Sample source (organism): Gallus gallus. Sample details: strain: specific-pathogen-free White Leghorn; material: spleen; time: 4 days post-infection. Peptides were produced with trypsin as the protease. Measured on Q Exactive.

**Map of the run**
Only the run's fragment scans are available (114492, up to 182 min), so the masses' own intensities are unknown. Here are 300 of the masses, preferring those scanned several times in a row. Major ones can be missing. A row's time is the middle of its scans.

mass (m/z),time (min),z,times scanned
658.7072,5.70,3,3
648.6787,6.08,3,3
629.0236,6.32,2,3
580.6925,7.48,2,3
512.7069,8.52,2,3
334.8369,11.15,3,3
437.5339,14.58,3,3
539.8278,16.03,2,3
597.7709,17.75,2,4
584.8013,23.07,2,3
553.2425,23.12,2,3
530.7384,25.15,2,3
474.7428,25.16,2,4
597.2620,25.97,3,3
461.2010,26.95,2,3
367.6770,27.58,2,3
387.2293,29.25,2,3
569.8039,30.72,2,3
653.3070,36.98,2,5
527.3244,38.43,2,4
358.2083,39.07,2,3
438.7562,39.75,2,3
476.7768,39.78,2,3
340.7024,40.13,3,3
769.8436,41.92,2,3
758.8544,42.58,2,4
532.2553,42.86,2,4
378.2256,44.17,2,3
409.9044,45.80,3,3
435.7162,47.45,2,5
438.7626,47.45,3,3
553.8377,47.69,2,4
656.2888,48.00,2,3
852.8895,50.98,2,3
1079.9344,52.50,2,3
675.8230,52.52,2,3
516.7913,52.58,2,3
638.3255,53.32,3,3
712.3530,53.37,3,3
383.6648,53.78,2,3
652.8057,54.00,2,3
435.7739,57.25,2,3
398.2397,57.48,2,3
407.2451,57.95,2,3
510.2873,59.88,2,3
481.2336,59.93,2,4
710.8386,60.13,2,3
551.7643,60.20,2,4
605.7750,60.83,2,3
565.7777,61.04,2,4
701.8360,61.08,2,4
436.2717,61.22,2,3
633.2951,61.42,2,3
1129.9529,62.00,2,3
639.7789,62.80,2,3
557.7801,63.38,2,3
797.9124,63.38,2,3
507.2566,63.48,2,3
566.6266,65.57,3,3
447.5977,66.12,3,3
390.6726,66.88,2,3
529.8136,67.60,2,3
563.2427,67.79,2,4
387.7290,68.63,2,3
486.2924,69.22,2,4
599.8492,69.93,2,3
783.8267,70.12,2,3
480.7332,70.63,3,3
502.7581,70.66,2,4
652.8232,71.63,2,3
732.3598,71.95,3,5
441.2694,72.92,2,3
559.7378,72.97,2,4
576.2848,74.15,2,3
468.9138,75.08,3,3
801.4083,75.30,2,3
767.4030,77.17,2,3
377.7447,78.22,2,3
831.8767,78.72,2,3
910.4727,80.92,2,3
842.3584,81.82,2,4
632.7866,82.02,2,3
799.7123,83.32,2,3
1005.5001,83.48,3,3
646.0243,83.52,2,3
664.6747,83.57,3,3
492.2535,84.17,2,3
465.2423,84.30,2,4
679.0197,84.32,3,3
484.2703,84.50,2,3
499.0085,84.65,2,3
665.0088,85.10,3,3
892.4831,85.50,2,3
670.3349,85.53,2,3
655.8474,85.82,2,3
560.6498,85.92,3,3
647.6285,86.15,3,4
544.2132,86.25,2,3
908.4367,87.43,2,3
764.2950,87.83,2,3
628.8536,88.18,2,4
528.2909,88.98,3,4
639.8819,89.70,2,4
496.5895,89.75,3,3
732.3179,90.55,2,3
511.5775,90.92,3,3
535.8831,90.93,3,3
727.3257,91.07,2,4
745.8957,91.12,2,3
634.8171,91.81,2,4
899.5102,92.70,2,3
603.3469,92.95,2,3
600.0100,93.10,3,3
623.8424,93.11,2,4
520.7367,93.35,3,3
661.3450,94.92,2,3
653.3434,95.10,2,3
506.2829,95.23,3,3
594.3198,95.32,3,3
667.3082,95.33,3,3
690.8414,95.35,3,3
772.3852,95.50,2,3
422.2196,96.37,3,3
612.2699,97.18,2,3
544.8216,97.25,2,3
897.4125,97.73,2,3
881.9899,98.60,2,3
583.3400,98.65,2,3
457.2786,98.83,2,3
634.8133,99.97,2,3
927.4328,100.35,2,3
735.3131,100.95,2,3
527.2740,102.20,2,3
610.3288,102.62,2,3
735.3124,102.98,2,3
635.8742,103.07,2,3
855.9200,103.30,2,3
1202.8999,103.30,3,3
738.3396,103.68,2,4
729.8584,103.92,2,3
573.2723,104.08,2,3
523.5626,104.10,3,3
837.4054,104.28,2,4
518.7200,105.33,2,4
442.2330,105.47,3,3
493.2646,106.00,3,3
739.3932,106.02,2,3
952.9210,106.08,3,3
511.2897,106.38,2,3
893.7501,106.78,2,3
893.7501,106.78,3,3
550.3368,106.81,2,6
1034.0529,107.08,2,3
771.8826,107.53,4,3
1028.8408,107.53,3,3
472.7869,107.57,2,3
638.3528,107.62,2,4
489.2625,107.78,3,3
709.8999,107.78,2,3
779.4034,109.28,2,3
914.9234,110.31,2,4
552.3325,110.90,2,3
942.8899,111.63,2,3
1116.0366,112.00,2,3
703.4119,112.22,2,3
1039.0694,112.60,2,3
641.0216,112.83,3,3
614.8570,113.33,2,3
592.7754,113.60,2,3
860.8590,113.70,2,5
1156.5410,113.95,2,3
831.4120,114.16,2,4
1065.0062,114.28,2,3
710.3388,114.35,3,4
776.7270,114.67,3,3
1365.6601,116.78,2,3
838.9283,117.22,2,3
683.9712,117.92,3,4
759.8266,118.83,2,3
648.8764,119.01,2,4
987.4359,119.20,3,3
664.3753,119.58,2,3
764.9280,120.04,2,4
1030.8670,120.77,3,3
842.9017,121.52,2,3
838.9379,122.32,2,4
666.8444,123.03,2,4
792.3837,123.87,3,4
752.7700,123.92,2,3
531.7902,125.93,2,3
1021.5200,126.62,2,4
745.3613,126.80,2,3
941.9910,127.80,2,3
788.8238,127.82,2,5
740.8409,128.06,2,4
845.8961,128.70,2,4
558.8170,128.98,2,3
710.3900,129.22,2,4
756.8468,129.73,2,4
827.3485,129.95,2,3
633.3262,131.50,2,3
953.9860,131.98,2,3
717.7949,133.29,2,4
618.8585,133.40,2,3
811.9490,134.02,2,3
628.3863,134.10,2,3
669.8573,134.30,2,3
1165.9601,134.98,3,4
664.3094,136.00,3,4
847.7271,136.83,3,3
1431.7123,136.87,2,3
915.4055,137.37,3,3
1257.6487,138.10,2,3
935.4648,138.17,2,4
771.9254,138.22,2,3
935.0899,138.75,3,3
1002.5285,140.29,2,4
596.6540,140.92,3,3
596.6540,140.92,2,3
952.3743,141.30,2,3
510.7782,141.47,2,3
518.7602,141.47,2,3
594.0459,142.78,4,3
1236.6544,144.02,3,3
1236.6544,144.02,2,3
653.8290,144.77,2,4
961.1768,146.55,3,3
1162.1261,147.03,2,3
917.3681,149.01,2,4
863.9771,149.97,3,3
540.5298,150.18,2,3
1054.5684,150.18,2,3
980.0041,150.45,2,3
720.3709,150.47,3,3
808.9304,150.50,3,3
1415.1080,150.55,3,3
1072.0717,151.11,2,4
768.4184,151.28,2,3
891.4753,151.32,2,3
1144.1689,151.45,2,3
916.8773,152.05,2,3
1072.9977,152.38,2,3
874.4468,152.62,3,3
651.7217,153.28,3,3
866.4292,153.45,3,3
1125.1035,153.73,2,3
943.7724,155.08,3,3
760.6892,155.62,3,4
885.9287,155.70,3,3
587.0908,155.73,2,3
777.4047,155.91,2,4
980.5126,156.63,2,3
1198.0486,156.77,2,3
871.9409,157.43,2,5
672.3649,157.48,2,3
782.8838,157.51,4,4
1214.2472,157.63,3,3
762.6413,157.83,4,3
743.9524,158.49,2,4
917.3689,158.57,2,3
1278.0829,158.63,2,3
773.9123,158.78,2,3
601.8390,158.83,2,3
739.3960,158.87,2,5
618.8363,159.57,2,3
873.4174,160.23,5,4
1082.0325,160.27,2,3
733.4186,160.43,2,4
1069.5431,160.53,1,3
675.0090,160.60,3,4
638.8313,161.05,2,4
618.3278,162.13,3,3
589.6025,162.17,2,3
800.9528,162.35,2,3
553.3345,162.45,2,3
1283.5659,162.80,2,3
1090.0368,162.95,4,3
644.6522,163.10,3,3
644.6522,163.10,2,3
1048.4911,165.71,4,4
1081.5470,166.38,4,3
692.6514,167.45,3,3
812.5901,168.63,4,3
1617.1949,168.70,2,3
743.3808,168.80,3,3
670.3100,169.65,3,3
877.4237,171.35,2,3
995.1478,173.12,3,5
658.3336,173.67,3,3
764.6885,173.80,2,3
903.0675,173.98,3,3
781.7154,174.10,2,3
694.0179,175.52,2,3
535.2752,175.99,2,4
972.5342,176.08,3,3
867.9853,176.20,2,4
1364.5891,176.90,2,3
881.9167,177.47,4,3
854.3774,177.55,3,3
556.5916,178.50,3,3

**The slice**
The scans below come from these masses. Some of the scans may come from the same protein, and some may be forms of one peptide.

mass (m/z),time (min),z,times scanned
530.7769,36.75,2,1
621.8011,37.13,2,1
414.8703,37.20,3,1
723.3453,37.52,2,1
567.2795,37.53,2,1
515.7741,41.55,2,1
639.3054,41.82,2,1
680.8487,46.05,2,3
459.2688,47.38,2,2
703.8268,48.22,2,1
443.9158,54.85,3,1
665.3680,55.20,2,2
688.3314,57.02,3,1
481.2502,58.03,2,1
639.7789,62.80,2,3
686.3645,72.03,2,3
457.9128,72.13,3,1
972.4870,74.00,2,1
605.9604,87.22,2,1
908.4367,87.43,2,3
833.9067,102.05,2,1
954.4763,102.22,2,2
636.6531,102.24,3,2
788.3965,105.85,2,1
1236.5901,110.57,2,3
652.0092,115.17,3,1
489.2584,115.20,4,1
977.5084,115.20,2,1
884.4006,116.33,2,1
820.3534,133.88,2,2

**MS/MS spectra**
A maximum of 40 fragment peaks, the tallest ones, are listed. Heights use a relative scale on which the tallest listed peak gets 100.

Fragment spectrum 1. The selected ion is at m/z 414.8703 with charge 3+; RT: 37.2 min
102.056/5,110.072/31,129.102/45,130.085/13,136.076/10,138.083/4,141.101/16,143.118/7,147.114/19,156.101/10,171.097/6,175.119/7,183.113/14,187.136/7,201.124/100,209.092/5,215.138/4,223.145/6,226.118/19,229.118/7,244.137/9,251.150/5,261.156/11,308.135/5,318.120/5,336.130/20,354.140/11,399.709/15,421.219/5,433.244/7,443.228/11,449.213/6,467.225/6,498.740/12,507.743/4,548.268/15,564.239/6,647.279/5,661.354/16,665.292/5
Matched peaks:
immonium E: 102.056
immonium H: 110.072
y1-18: 129.102
y1-17: 130.085
y1: 147.114
a2: 201.124
b2: 229.118
internal HI: 251.150
y2: 261.156
internal ESH-18: 336.130
internal ESH: 354.140
y7(2+): 399.709
y4: 433.244
y8(2+): 443.228
internal LESH: 467.225
y9-18(2+): 498.740
y9(2+): 507.743
y5: 548.268
b5-18: 564.239
y6: 661.354
Putative peptide: DLESHIDTANK
Probability: 99%
From: Myosin-9 (MYH9, P14105)

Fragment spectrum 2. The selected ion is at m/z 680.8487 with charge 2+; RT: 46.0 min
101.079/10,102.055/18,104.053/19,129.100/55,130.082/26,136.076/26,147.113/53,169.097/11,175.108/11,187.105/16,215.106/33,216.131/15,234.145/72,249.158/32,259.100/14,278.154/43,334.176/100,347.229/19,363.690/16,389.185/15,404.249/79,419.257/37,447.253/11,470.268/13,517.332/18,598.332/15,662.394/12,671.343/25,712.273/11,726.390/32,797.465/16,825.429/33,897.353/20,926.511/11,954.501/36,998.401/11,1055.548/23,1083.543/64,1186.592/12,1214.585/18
Matched peaks:
immonium E: 102.055
immonium M: 104.053
y1: 147.113
y2: 278.154
y3-18: 389.185
b4: 470.268
b5: 598.332
b6: 726.390
a8: 926.511
b8: 954.501
a9: 1055.548
b9: 1083.543
a10: 1186.592
b10: 1214.585
Putative peptide: RALEQQVEEMK
Probability: 99%
From: Myosin-9 (MYH9, P14105)

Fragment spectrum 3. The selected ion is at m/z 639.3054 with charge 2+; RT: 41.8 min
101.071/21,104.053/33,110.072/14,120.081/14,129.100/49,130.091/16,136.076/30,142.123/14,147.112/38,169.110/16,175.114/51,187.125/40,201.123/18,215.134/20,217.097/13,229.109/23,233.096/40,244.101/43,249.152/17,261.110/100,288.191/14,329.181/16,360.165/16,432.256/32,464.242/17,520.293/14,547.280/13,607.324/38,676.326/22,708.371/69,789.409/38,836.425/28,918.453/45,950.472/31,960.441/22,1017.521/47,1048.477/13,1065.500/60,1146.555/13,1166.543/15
Matched peaks:
immonium M: 104.053
y1-18: 129.100
y1: 147.112
a2: 233.096
y3: 432.256
y4: 547.280
y5: 676.326
y6: 789.409
y7: 918.453
y8: 1017.521
y9: 1146.555
Putative peptide: MEVELEDERK
Probability: 99%
From: Myosin-9 (MYH9, P14105)

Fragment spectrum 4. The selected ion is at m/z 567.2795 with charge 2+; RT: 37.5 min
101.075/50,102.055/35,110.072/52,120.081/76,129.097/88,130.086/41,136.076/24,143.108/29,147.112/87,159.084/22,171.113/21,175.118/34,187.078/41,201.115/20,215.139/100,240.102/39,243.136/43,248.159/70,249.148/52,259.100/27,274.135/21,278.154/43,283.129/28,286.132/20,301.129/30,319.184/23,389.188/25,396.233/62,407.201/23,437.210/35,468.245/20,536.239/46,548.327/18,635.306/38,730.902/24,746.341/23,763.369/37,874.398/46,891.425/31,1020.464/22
Relative to scan 2, this peptide measures about 227.14 Da lighter. Recurring here: that scan's y1 and y2. Shifted by that mass: scan 2's b4 to 243.136 (b2 here).
Matched peaks:
immonium E: 102.055
y1-17: 130.086
y1: 147.112
a2: 215.139
b2: 243.136
y2: 278.154
y3-18: 389.188
y3: 407.201
y7-18(2+): 437.210
y4: 536.239
y5: 635.306
y6-17: 746.341
y6: 763.369
y7-17: 874.398
y7: 891.425
y8: 1020.464
Putative peptide: LEQQVEEMK
Probability: 99%
From: Myosin-9 (MYH9, P14105) (or a close relative)

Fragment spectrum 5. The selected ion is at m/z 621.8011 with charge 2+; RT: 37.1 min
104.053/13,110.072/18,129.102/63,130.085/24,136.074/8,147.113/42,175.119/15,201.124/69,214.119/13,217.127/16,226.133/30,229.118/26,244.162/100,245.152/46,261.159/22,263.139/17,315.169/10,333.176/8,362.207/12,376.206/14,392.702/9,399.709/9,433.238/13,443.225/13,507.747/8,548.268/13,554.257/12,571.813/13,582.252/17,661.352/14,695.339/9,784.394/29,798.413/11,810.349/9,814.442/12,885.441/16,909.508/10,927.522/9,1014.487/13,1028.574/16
The same neutral mass as scan 1, in a different charge state and at about the same time. The peaks in common include scan 1's y1, y2, y4, y5, y6, y7(2+), y8(2+) and y9(2+).
Matched peaks:
immonium H: 110.072
y1-18: 129.102
y1-17: 130.085
y1: 147.113
a2: 201.124
b2: 229.118
y2: 261.159
y3-17: 315.169
y7(2+): 399.709
y4: 433.238
y8(2+): 443.225
y9(2+): 507.747
y5: 548.268
a5: 554.257
b5: 582.252
y6: 661.352
b6: 695.339
y7: 798.413
y8: 885.441
y9: 1014.487
Putative peptide: DLESHIDTANK
Probability: 99%
From: Myosin-9 (MYH9, P14105)
Probable co-eluting peptide: VNTLIRPDGEK, 2+, precursor 621.35. Ions: b2 214.119, y3 333.176, y7 814.442, y8 927.522, y9 1028.574

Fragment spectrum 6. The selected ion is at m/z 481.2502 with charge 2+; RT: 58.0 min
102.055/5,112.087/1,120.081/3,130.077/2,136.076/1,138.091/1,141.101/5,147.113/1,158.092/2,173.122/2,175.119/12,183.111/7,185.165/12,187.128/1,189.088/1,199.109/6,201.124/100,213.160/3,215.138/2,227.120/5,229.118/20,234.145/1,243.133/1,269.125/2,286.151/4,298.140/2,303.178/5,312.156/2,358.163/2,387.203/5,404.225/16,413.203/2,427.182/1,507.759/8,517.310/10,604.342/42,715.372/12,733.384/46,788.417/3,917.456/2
Matched peaks:
immonium E: 102.055
immonium R-17: 112.087
y1-17: 158.092
y1: 175.119
a2: 201.124
internal LT: 215.138
b2: 229.118
internal LE: 243.133
y2-17: 286.151
y2: 303.178
b3: 358.163
y3-17: 387.203
y3: 404.225
b4-18: 427.182
y4: 517.310
y5: 604.342
y6-18: 715.372
y6: 733.384
Putative peptide: DLESLTQR
Probability: 99%
From: Myosin-9 (MYH9, P14105)

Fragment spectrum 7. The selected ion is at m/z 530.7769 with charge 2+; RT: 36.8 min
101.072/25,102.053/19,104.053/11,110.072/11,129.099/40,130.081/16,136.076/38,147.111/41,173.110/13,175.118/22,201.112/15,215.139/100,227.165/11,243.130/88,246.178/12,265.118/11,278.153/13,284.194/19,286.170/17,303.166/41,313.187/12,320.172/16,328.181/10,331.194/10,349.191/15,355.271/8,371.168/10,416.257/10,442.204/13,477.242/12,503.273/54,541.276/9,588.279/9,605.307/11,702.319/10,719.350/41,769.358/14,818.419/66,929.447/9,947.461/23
Matched peaks:
immonium M: 104.053
y1: 147.111
a2: 215.139
y2: 278.153
y3: 349.191
internal NQQ: 371.168
internal NQQA: 442.204
y5-17: 588.279
y5: 605.307
y6-17: 702.319
y6: 719.350
y7: 818.419
y8-18: 929.447
y8: 947.461
Putative peptide: LEVNQQAMK
Probability: 99%
From: Myosin-9 (MYH9, P14105)

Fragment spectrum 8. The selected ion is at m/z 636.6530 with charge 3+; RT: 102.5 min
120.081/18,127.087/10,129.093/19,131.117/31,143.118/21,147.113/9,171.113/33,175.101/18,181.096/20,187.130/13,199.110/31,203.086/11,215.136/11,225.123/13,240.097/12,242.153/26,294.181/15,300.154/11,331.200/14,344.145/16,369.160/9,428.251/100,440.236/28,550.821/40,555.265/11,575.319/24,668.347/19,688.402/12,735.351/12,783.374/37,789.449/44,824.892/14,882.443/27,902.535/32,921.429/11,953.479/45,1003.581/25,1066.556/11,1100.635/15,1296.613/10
Matched peaks:
b2-17: 225.123
b2: 242.153
internal DIA: 300.154
internal LDD: 344.145
y3: 440.236
y4: 555.265
y5: 668.347
y6: 783.374
y14-18(2+): 824.892
y7: 882.443
y8: 953.479
y9: 1066.556
y11: 1296.613
Putative peptide: LQQELDDIAVDLDHQR
Probability: 99%
From: Myosin-9 (MYH9, P14105)
Probable co-eluting peptide: VAPTITLFPPSK, 2+, precursor 635.87. Ions: y1 147.113, b2 171.113, y3 331.200, y4 428.251, y5 575.319, y6 688.402, y7 789.449, y8 902.535, y9 1003.581, y10 1100.635

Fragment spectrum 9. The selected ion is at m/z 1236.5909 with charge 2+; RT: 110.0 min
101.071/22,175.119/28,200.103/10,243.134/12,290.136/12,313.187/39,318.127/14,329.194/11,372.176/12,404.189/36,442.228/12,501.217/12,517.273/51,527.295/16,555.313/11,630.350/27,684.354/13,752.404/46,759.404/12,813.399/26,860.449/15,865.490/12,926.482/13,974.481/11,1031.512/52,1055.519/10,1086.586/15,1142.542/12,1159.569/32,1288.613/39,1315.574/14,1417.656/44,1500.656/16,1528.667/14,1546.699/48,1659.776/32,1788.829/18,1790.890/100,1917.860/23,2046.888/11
Matched peaks:
immonium Q: 101.071
y1: 175.119
internal AQ: 200.103
internal LE: 243.134
b3: 313.187
internal LEE: 372.176
y3: 404.189
internal AQLE: 442.228
internal LEEE: 501.217
y4: 517.273
b5: 555.313
b6: 684.354
y6: 759.404
b7: 813.399
y7: 860.449
b8: 926.482
y8: 974.481
y9: 1031.512
b9: 1055.519
y10-17: 1142.542
y10: 1159.569
y11: 1288.613
y12: 1417.656
y13: 1546.699
y14: 1659.776
y15: 1788.829
y16: 1917.860
Putative peptide: IAQLEEELEEEQGNTEIINDR
Probability: 99%
From: Myosin-9 (MYH9, P14105)

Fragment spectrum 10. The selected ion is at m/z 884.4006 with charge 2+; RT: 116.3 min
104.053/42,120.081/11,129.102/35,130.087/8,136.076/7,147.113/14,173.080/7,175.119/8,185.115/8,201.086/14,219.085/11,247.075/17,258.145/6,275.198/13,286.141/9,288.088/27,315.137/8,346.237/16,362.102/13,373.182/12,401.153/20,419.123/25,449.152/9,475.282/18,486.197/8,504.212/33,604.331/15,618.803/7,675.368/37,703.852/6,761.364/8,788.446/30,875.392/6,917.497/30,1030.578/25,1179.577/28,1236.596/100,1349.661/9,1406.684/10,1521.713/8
Matched peaks:
immonium M: 104.053
y1-18: 129.102
y1-17: 130.087
y1: 147.113
internal AE: 201.086
b2: 247.075
internal DGL: 286.141
b3: 362.102
b4: 419.123
internal GC[Methylthio]LE: 449.152
y4: 475.282
y5: 604.331
y11(2+): 618.803
y6: 675.368
y13(2+): 703.852
y14(2+): 761.364
y7: 788.446
p-18(2+): 875.392
y8: 917.497
y9: 1030.578
y10: 1179.577
y11: 1236.596
y12: 1349.661
y13: 1406.684
y14: 1521.713
Putative peptide: MDDGLGC[Methylthio]LEIAEEAKK
Probability: 99%
From: Myosin-9 (MYH9, P14105)

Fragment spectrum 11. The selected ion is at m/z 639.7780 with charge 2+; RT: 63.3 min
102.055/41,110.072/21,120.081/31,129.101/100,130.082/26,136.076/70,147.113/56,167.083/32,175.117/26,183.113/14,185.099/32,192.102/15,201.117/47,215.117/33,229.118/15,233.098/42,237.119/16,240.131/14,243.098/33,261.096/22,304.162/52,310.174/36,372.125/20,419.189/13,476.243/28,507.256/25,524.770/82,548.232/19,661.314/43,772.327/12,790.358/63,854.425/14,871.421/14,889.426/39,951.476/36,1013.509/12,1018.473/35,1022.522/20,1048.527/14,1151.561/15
Matched peaks:
a1: 102.055
y1: 175.117
a2: 233.098
y2: 304.162
b3-18: 372.125
y3: 419.189
y4: 548.232
y5: 661.314
y6: 790.358
y7-18: 871.421
y7: 889.426
y8: 1018.473
Putative peptide: EMEVELEDER
Probability: 99%
From: Myosin-9 (MYH9, P14105)

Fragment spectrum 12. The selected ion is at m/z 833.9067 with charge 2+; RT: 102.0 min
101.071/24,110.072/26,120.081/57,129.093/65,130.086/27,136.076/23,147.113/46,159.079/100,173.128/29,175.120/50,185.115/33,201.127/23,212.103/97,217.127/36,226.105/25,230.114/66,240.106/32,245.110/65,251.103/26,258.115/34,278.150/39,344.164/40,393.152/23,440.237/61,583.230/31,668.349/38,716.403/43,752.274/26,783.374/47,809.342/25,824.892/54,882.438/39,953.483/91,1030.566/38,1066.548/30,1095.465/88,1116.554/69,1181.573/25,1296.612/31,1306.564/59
Compared with scan 8, this peptide measures about 241.14 Da lighter. Shared peaks include that scan's y3, y5, y6, y7, y8, y9 and y11.
Matched peaks:
a1: 101.071
immonium H: 110.072
y1: 175.120
a2: 230.114
y3: 440.237
b5-18: 583.230
y5: 668.349
y6: 783.374
p-18(2+): 824.892
y7: 882.438
y8: 953.483
y9: 1066.548
y10: 1181.573
y11: 1296.612
Putative peptide: QELDDIAVDLDHQR
Probability: 99%
From: Myosin-9 (MYH9, P14105)

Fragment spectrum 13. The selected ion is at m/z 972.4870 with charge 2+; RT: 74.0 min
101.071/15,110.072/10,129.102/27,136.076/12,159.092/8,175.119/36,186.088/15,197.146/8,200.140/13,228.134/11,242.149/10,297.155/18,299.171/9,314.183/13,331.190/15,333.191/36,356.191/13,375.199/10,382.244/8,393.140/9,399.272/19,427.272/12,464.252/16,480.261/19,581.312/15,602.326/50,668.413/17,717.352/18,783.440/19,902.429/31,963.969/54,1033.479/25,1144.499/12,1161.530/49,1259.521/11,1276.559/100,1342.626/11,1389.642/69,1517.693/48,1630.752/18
Matched peaks:
immonium Q: 101.071
y1: 175.119
internal AN: 186.088
b2: 200.140
internal NL: 228.134
internal LQ: 242.149
b3-17: 297.155
internal ANL: 299.171
b3: 314.183
internal NLQ: 356.191
y3: 375.199
a4: 399.272
b4: 427.272
y5: 602.326
b6: 668.413
y6: 717.352
b7: 783.440
y8: 902.429
p-17(2+): 963.969
y9: 1033.479
y10-17: 1144.499
y10: 1161.530
y11-17: 1259.521
y11: 1276.559
b12: 1342.626
y12: 1389.642
y13: 1517.693
Putative peptide: KANLQIDQMNADLNAER
Probability: 99%
From: Myosin-9 (MYH9, P14105)

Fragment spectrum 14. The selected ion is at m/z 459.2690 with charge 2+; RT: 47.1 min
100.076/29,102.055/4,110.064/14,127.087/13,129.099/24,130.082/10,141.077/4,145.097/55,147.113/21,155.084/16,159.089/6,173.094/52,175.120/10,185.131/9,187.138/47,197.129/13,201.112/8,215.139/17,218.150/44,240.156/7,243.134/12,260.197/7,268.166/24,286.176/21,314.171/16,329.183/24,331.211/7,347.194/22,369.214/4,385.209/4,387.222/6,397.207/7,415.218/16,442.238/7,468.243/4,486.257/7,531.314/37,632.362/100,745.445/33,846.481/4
Matched peaks:
immonium E: 102.055
a2: 145.097
y1: 147.113
b2-18: 155.084
b2: 173.094
internal TI-18: 197.129
internal TI: 215.139
y2: 218.150
internal LE: 243.134
b3-18: 268.166
b3: 286.176
internal ALE: 314.171
y3-18: 329.183
y3: 347.194
b4-18: 369.214
internal ALEA: 385.209
b4: 387.222
internal TALE: 415.218
y5: 531.314
y6: 632.362
y7: 745.445
Putative peptide: ATITALEAK
Probability: 99%
From: Myosin-9 (MYH9, P14105)

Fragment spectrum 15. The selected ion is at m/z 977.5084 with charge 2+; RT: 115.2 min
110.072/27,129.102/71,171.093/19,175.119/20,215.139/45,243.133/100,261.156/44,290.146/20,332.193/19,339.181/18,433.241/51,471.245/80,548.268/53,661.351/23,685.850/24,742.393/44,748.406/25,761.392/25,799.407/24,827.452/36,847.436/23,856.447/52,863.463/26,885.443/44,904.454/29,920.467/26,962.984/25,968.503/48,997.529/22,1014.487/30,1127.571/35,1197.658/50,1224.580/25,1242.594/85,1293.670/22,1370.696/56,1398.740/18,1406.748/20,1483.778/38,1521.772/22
Against scan 1, the neutral mass is about 711.41 Da heavier. Shared peaks include that scan's y2, y4, y5 and y6.
Matched peaks:
immonium H: 110.072
y1-18: 129.102
a2: 215.139
b2: 243.133
y2: 261.156
y3: 332.193
y4: 433.241
b4: 471.245
y5: 548.268
y6: 661.351
y12(2+): 685.850
y13(2+): 742.393
b13(2+): 761.392
b7: 827.452
b15(2+): 847.436
y15(2+): 856.447
y8: 885.443
b16(2+): 904.454
p-18(2+): 968.503
y9: 1014.487
y10: 1127.571
y11-18: 1224.580
y11: 1242.594
b11: 1293.670
y12: 1370.696
b12: 1406.748
y13: 1483.778
b13: 1521.772
Putative peptide: LELDLKDLESHIDTANK
Probability: 99%
From: Myosin-9 (MYH9, P14105)

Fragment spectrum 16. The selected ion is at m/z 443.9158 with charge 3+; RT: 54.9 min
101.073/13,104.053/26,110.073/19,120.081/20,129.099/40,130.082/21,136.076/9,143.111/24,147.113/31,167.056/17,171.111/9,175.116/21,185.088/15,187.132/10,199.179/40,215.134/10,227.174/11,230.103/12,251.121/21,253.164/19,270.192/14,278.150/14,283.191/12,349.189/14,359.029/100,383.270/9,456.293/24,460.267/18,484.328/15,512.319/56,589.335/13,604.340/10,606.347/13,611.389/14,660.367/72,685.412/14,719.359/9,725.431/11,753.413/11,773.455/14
Compared with scan 7, this peptide measures about 269.19 Da heavier. Shared peaks include that scan's y1, y2 and y3.
Matched peaks:
immonium M: 104.053
y1: 147.113
b2-17: 253.164
b2: 270.192
y2: 278.150
y3: 349.189
a4: 484.328
b4: 512.319
b5: 611.389
b6: 725.431
Putative peptide: LRLEVNQQAMK
Probability: 99%
From: Myosin-9 (MYH9, P14105)

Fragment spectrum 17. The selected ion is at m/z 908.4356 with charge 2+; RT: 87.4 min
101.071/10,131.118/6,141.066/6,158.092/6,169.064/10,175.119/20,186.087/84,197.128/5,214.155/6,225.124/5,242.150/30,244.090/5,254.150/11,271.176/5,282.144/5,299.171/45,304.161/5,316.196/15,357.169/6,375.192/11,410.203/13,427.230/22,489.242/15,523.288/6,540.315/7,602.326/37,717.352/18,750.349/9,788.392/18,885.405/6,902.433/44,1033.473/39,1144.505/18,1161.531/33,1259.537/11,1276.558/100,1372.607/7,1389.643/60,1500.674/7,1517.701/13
Against scan 13, this peptide measures about 128.10 Da lighter. Recurring here: scan 13's y5, y6, y8, y9, y10, y11, y12 and y13. Shifted by that mass: that scan's b4 to 299.171 (b3 here), b6 to 540.315 (b5 here).
Matched peaks:
immonium Q: 101.071
a2: 158.092
y1: 175.119
b2: 186.087
internal LQ-28: 214.155
internal LQ: 242.150
internal DQ: 244.090
a3: 271.176
b3-17: 282.144
b3: 299.171
y2: 304.161
b4-17: 410.203
b4: 427.230
y4: 489.242
b5-17: 523.288
b5: 540.315
y5: 602.326
y6: 717.352
y13-18(2+): 750.349
y7: 788.392
y8-17: 885.405
y8: 902.433
y9: 1033.473
y10-17: 1144.505
y10: 1161.531
y11-17: 1259.537
y11: 1276.558
y12-17: 1372.607
y12: 1389.643
y13-17: 1500.674
y13: 1517.701
Putative peptide: ANLQIDQMNADLNAER
Probability: 99%
From: Myosin-9 (MYH9, P14105)

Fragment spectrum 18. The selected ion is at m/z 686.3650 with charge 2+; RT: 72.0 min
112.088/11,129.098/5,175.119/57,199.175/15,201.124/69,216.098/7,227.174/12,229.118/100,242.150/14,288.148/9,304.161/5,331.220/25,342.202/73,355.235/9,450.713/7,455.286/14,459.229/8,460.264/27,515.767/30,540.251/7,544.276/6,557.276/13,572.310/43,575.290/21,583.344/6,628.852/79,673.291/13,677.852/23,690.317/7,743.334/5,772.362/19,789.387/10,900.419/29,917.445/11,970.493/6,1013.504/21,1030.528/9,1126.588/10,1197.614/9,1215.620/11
Matched peaks:
immonium R-17: 112.088
y1: 175.119
a2: 201.124
internal IL: 227.174
b2: 229.118
internal LQ: 242.150
y2: 331.220
b3: 342.202
internal LLQ: 355.235
y7-17(2+): 450.713
b4: 455.286
y7(2+): 459.229
y3: 460.264
y8(2+): 515.767
y4-18: 557.276
y9(2+): 572.310
y4: 575.290
b5: 583.344
y10(2+): 628.852
y5-17: 673.291
p-17(2+): 677.852
y5: 690.317
y6-17: 772.362
y6: 789.387
y7-17: 900.419
y7: 917.445
y8-17: 1013.504
y8: 1030.528
y9-17: 1126.588
b10: 1197.614
Putative peptide: DILLQVDDERR
Probability: 99%
From: Myosin-9 (MYH9, P14105)

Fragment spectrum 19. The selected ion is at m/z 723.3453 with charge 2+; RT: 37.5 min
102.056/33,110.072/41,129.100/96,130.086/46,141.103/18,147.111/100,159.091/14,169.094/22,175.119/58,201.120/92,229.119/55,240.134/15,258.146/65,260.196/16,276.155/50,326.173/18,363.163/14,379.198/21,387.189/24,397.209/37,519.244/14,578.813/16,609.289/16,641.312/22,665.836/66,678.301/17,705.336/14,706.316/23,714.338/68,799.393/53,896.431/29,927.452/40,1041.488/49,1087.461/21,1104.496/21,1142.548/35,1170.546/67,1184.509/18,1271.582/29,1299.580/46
Matched peaks:
immonium E: 102.056
y1-17: 130.086
y1: 147.111
a2: 201.120
b2: 229.119
y2-18: 258.146
y2: 276.155
y3-18: 387.189
y4: 519.244
y10(2+): 609.289
y11(2+): 665.836
p-18(2+): 714.338
b7: 799.393
b8: 927.452
b9: 1041.488
y9-17: 1087.461
y9: 1104.496
a10: 1142.548
b10: 1170.546
a11: 1271.582
b11: 1299.580
Putative peptide: DLLGRDEQNEEK
Probability: 99%
From: Myosin-9 (MYH9, P14105)

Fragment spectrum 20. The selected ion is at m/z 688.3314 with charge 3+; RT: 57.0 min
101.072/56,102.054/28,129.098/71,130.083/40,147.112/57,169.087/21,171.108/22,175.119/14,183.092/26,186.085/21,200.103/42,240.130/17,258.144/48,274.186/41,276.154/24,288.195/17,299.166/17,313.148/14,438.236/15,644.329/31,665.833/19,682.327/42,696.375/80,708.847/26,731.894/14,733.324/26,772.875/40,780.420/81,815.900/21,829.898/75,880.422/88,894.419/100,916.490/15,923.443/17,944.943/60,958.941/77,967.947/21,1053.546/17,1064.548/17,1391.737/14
Against scan 19, this peptide measures about 617.30 Da heavier. Shared peaks include that scan's y1, y2 and y11(2+).
Matched peaks:
immonium Q: 101.072
immonium E: 102.054
y1: 147.112
b2: 200.103
y2-18: 258.144
y2: 276.154
b11(2+): 644.329
y11(2+): 665.833
p-18(3+): 682.327
b12(2+): 708.847
b6: 733.324
b13(2+): 772.875
b14(2+): 829.898
b15(2+): 894.419
y15-18(2+): 923.443
b16(2+): 958.941
Putative peptide: AQFDRDLLGRDEQNEEK
Probability: 99%
From: Myosin-9 (MYH9, P14105)
Probable co-eluting peptide: LGQSDPAPLQHHVEIYQK, 3+, precursor 687.36. Ions: y3 438.236, y7 916.490, y8 1053.546, y11 1391.737

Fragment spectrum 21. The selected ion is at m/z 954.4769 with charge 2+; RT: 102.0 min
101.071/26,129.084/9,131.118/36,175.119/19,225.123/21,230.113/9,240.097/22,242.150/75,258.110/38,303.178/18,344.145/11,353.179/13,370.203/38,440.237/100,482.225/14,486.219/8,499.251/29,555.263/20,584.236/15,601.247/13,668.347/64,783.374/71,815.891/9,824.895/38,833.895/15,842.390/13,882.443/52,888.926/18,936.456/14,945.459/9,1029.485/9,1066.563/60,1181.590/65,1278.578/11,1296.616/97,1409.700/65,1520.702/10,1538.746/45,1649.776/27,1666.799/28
Same neutral mass as scan 8, at another charge. Recurring here: scan 8's b2, y3, y4, y5, y6, y7, y9 and y11.
Matched peaks:
immonium Q: 101.071
y1: 175.119
b2-17: 225.123
internal QE-28: 230.113
internal QE-18: 240.097
b2: 242.150
internal QE: 258.110
y2: 303.178
internal LDD: 344.145
b3-17: 353.179
y3: 440.237
b4-17: 482.225
internal QELD: 486.219
b4: 499.251
y4: 555.263
y5: 668.347
y6: 783.374
y14-18(2+): 824.895
b7: 842.390
y7: 882.443
y15-18(2+): 888.926
y8-17: 936.456
y9: 1066.563
y10: 1181.590
y11: 1296.616
y12: 1409.700
y13: 1538.746
y14-17: 1649.776
y14: 1666.799
Putative peptide: LQQELDDIAVDLDHQR
Probability: 99%
From: Myosin-9 (MYH9, P14105)

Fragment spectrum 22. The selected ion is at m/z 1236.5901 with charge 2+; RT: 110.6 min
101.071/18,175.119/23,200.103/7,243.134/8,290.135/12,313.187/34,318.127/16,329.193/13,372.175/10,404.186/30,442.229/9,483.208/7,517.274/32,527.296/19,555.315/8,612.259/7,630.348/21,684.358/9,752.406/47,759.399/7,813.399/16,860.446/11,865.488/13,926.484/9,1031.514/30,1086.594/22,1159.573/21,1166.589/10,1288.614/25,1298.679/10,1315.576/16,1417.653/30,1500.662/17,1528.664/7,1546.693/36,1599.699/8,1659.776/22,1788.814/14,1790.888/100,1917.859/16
Same precursor as scan 9. Recurring here: that scan's y9, y10, y11, y12, y13, y14, y15 and y16.
Matched peaks:
immonium Q: 101.071
y1: 175.119
internal AQ: 200.103
internal LE: 243.134
b3: 313.187
internal LEE: 372.175
y3: 404.186
internal AQLE: 442.229
y4: 517.274
b5: 555.315
y5: 630.348
b6: 684.358
y6: 759.399
b7: 813.399
y7: 860.446
b8: 926.484
y9: 1031.514
y10: 1159.573
y11: 1288.614
y12: 1417.653
y13: 1546.693
y14: 1659.776
y15: 1788.814
y16: 1917.859
Putative peptide: IAQLEEELEEEQGNTEIINDR
Probability: 98%
From: Myosin-9 (MYH9, P14105)

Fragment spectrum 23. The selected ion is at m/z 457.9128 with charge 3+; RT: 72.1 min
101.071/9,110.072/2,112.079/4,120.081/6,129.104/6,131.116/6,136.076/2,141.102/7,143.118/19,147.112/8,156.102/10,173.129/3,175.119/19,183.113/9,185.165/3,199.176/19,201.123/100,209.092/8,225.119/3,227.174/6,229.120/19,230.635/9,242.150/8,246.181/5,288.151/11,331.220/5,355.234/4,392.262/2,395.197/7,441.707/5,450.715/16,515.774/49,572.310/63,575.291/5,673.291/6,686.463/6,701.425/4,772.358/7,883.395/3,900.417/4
Same neutral mass as scan 18, in a different charge state and at about the same time. Shared peaks include that scan's b2, y1, y2, y4, y8(2+) and y9(2+).
Matched peaks:
immonium Q: 101.071
y1: 175.119
a2: 201.123
b2: 229.120
y3(2+): 230.635
internal LQ: 242.150
y4(2+): 288.151
y2: 331.220
internal LLQ: 355.234
y6(2+): 395.197
y7-17(2+): 450.715
y8(2+): 515.774
y9(2+): 572.310
y4: 575.291
y5-17: 673.291
y6-17: 772.358
y7-17: 900.417
Putative peptide: DILLQVDDERR
Probability: 99%
From: Myosin-9 (MYH9, P14105)

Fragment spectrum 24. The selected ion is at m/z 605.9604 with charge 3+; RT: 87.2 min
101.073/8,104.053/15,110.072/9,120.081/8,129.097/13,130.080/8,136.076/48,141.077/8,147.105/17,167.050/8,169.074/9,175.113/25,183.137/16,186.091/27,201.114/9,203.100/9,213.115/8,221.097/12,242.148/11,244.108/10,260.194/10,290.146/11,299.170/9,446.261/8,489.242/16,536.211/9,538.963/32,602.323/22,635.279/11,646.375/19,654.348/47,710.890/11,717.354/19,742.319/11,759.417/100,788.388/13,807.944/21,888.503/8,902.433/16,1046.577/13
Same neutral mass as scan 17, at another charge and at about the same time. The peaks in common include scan 17's b2, b3, y4, y5, y6, y7 and y8.
Matched peaks:
immonium M: 104.053
b2: 186.091
b3: 299.170
y4: 489.242
y5: 602.323
y6: 717.354
y7: 788.388
y8: 902.433
Putative peptide: ANLQIDQMNADLNAER
Probability: 90%
From: Myosin-9 (MYH9, P14105)

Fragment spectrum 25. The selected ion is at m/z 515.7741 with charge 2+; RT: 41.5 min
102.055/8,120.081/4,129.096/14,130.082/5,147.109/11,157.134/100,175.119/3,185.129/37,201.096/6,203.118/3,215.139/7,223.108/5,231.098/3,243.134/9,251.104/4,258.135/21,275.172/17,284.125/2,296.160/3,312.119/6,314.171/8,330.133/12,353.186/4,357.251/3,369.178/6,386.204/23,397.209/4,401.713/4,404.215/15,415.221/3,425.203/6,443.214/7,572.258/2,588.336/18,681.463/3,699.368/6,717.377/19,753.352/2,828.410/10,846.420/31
Matched peaks:
immonium E: 102.055
a2: 157.134
b2: 185.129
internal LE-28: 215.139
internal LE: 243.134
y2: 275.172
b3-18: 296.160
internal EEA-18: 312.119
b3: 314.171
internal EEA: 330.133
y3-18: 386.204
y3: 404.215
a4: 415.221
b4-18: 425.203
b4: 443.214
y5: 588.336
y6-18: 699.368
y6: 717.377
y7-18: 828.410
y7: 846.420
Putative peptide: ALEEAIEQK
Probability: 99%
From: Myosin-9 (MYH9, P14105)

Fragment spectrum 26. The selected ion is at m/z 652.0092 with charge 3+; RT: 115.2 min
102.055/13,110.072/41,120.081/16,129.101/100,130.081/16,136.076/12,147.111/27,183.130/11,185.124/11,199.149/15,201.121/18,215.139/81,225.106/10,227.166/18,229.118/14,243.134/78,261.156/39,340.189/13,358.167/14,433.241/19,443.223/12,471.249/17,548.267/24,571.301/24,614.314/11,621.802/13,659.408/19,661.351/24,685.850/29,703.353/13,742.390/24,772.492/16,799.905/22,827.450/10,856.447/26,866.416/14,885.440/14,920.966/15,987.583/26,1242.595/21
The same neutral mass as scan 15, in a different charge state and at about the same time. The peaks in common include scan 15's y4, y5, y6, y8, y11, y12(2+), y13(2+) and y15(2+).
Matched peaks:
immonium E: 102.055
immonium H: 110.072
y1-18: 129.101
y1: 147.111
internal LD-28: 201.121
a2: 215.139
internal LD: 229.118
b2: 243.134
y2: 261.156
y4: 433.241
y8(2+): 443.223
b4: 471.249
y5: 548.267
y15(3+): 571.301
y16(3+): 614.314
y11(2+): 621.802
y6: 661.351
y12(2+): 685.850
y13(2+): 742.390
y14(2+): 799.905
b7: 827.450
y15(2+): 856.447
y8: 885.440
y16(2+): 920.966
y11: 1242.595
Putative peptide: LELDLKDLESHIDTANK
Probability: 99%
From: Myosin-9 (MYH9, P14105)

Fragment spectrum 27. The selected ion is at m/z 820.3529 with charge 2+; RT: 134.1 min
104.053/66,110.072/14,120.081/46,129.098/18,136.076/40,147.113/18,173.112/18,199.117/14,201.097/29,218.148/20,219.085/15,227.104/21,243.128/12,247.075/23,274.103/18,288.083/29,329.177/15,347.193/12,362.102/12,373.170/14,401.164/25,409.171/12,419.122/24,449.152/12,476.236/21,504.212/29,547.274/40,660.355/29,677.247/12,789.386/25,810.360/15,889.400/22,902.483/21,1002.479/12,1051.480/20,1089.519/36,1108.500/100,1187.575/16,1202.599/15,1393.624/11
Relative to scan 10, this peptide measures about 128.10 Da lighter. Recurring here: that scan's b2, b3, b4 and y1. Moved by the same mass: that scan's y4 to 347.193 (y3 here), y5 to 476.236 (y4 here), y6 to 547.274 (y5 here), y7 to 660.355 (y6 here), y9 to 902.483 (y8 here).
Matched peaks:
immonium M: 104.053
y1: 147.113
y2: 218.148
b2: 247.075
internal DDG: 288.083
y3: 347.193
b3: 362.102
internal DDGL: 401.164
b4: 419.122
internal GC[Methylthio]LE: 449.152
y4: 476.236
y5: 547.274
y6: 660.355
y8: 902.483
y9: 1051.480
y10: 1108.500
y13: 1393.624
Putative peptide: MDDGLGC[Methylthio]LEIAEEAK
Probability: 99%
From: Myosin-9 (MYH9, P14105)

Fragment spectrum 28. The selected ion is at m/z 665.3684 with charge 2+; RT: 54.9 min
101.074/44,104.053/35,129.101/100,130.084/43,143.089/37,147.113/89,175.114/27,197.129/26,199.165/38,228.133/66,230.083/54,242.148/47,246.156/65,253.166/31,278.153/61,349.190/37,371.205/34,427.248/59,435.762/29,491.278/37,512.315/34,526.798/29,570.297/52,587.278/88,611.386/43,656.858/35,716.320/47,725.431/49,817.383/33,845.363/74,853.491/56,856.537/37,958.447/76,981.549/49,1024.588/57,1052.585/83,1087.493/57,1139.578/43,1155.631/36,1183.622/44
The same neutral mass as scan 16, at another charge and at about the same time. The peaks in common include scan 16's b4, b5, b6, y1, y2 and y3.
Matched peaks:
immonium M: 104.053
y1-18: 129.101
y1-17: 130.084
y1: 147.113
b2-17: 253.166
y2: 278.153
y3: 349.190
b7(2+): 427.248
b8(2+): 491.278
b4: 512.315
b9(2+): 526.798
b5: 611.386
p-17(2+): 656.858
b6: 725.431
b7: 853.491
b8: 981.549
a9: 1024.588
b9: 1052.585
a10: 1155.631
b10: 1183.622
Putative peptide: LRLEVNQQAMK
Probability: 99%
From: Myosin-9 (MYH9, P14105)
Probable co-eluting peptide: AAVELEEPEDAR, 2+, precursor 664.82. Ions: b3 242.148, y2 246.156, y5 587.278, y6 716.320, y7 845.363, y8 958.447, y9 1087.493

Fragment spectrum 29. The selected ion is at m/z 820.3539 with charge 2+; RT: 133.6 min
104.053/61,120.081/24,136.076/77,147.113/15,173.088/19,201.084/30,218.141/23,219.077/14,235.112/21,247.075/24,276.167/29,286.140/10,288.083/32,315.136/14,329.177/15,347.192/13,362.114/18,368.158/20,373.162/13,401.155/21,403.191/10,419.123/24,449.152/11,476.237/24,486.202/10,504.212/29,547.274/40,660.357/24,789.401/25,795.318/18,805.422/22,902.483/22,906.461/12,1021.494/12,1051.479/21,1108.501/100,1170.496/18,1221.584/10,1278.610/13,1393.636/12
The same precursor as scan 27. Shared peaks include scan 27's y3, y4, y5, y6, y8, y9, y10 and y13.
Matched peaks:
immonium M: 104.053
y1: 147.113
a2: 219.077
b2: 247.075
internal DGL: 286.140
internal DDG: 288.083
y3: 347.192
b4: 419.123
internal GC[Methylthio]LE: 449.152
y4: 476.237
y5: 547.274
y6: 660.357
y7: 789.401
y8: 902.483
y9: 1051.479
y10: 1108.501
y11: 1221.584
y12: 1278.610
y13: 1393.636
Putative peptide: MDDGLGC[Methylthio]LEIAEEAK
Probability: 99%
From: Myosin-9 (MYH9, P14105)

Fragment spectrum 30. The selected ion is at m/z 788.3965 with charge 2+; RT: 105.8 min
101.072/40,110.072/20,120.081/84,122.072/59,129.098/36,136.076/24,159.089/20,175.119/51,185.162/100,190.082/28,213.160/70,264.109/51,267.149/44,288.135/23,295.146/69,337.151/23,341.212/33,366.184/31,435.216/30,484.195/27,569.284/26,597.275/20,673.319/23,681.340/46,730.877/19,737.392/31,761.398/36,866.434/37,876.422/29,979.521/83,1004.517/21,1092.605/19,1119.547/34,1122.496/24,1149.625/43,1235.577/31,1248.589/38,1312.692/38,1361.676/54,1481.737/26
Matched peaks:
immonium Q: 101.072
a2: 185.162
b2: 213.160
b3: 341.212
y11-18(2+): 673.319
y9: 1122.496
y10: 1235.577
Putative peptide: IVQLEEQLDMETK
Probability: 90%
From: Myosin-9 (MYH9, P14105)

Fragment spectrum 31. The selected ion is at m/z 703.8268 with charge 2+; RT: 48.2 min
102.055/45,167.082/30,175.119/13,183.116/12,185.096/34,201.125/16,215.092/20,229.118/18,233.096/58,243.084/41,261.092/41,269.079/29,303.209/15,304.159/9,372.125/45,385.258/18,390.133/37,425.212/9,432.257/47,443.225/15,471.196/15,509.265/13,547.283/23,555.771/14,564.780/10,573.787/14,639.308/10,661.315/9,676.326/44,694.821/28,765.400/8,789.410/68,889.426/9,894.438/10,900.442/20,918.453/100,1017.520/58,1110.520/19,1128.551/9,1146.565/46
Against scan 11, the neutral mass is about 128.10 Da heavier. Moved by the same mass: scan 11's y2 to 432.257 (y3 here), y3 to 547.283 (y4 here), y4 to 676.326 (y5 here), y5 to 789.410 (y6 here), y6 to 918.453 (y7 here).
Matched peaks:
a1: 102.055
internal EV-28: 201.125
internal EV: 229.118
a2: 233.096
b2: 261.092
b3-18: 372.125
b3: 390.133
y3: 432.257
b4-18: 471.196
y8(2+): 509.265
y4: 547.283
y9-18(2+): 564.780
y9(2+): 573.787
y10(2+): 639.308
y5: 676.326
p-18(2+): 694.821
y6: 789.410
y7-18: 900.442
y7: 918.453
y8: 1017.520
y9-18: 1128.551
y9: 1146.565
Putative peptide: EMEVELEDERK
Probability: 99%
From: Myosin-9 (MYH9, P14105)
Probable co-eluting peptide: C[Methylthio]FSEENHEPLR, 2+, precursor 703.79. Ions: y1 175.119, y3 385.258, y6 765.400, y7 894.438, y9 1110.520

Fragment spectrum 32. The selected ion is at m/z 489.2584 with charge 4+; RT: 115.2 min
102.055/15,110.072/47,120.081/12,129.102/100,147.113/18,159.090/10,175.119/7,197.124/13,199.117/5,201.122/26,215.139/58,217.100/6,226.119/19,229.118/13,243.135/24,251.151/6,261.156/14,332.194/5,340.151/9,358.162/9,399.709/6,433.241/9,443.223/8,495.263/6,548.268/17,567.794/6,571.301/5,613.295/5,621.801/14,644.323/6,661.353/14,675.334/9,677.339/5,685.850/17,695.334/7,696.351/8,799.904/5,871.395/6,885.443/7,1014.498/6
Same neutral mass as scan 26, at another charge and at about the same time. Recurring here: that scan's y5, y6, y8, y8(2+), y11(2+), y12(2+), y14(2+) and y15(3+).
Matched peaks:
immonium E: 102.055
immonium H: 110.072
y1-18: 129.102
y1: 147.113
internal LD-28: 201.122
a2: 215.139
internal LD: 229.118
b2: 243.135
internal HI: 251.151
y2: 261.156
y3: 332.194
internal ELD-18: 340.151
internal ELD: 358.162
y7(2+): 399.709
y4: 433.241
y8(2+): 443.223
y13(3+): 495.263
y5: 548.268
y15(3+): 571.301
y11-17(2+): 613.295
y11(2+): 621.801
y6-17: 644.323
y6: 661.353
y12-17(2+): 677.339
y12(2+): 685.850
y14(2+): 799.904
y8: 885.443
Putative peptide: LELDLKDLESHIDTANK
Probability: 99%
From: Myosin-9 (MYH9, P14105)

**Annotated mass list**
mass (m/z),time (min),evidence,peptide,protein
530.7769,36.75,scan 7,LEVNQQAMK,MYH9
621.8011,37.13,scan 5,DLESHIDTANK,MYH9
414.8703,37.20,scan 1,DLESHIDTANK,MYH9
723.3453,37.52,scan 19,DLLGRDEQNEEK,MYH9
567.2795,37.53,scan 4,LEQQVEEMK,MYH9 (or a close relative)
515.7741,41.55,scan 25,ALEEAIEQK,MYH9
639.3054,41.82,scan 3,MEVELEDERK,MYH9
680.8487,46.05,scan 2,RALEQQVEEMK,MYH9
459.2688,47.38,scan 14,ATITALEAK,MYH9
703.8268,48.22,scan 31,EMEVELEDERK,MYH9
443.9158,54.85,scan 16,LRLEVNQQAMK,MYH9
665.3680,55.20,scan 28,LRLEVNQQAMK,MYH9
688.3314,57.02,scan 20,AQFDRDLLGRDEQNEEK,MYH9
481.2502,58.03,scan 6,DLESLTQR,MYH9
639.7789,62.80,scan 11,EMEVELEDER,MYH9
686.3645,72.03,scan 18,DILLQVDDERR,MYH9
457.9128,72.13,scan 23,DILLQVDDERR,MYH9
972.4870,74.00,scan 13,KANLQIDQMNADLNAER,MYH9
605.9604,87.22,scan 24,ANLQIDQMNADLNAER,MYH9
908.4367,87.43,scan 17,ANLQIDQMNADLNAER,MYH9
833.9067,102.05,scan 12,QELDDIAVDLDHQR,MYH9
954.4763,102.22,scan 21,LQQELDDIAVDLDHQR,MYH9
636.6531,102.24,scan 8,LQQELDDIAVDLDHQR,MYH9
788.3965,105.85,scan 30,IVQLEEQLDMETK,MYH9
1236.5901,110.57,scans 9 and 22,IAQLEEELEEEQGNTEIINDR,MYH9
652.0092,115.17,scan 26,LELDLKDLESHIDTANK,MYH9
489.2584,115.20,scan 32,LELDLKDLESHIDTANK,MYH9
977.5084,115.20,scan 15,LELDLKDLESHIDTANK,MYH9
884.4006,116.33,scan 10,MDDGLGC[Methylthio]LEIAEEAKK,MYH9
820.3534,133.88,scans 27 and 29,MDDGLGC[Methylthio]LEIAEEAK,MYH9

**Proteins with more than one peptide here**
- Scans 1, 2, 3, 4, 5, 6, 7, 8, 9, 10, 11, 12, 13, 14, 15, 16, 17, 18, 19, 20, 21, 22, 23, 24, 25, 26, 27, 28, 29, 30, 31 and 32: 23 peptides of Myosin-9 (MYH9, P14105). These scans cover residues 1373-1388, 1393-1400, 1418-1433, 1484-1492, 1528-1538, 1556-1583, 1593-1603, 1615-1631, 1731-1751, 1754-1770, 1807-1828 and 1846-1856 of its 1959 residues. 1 of the peptides could also come from a close relative.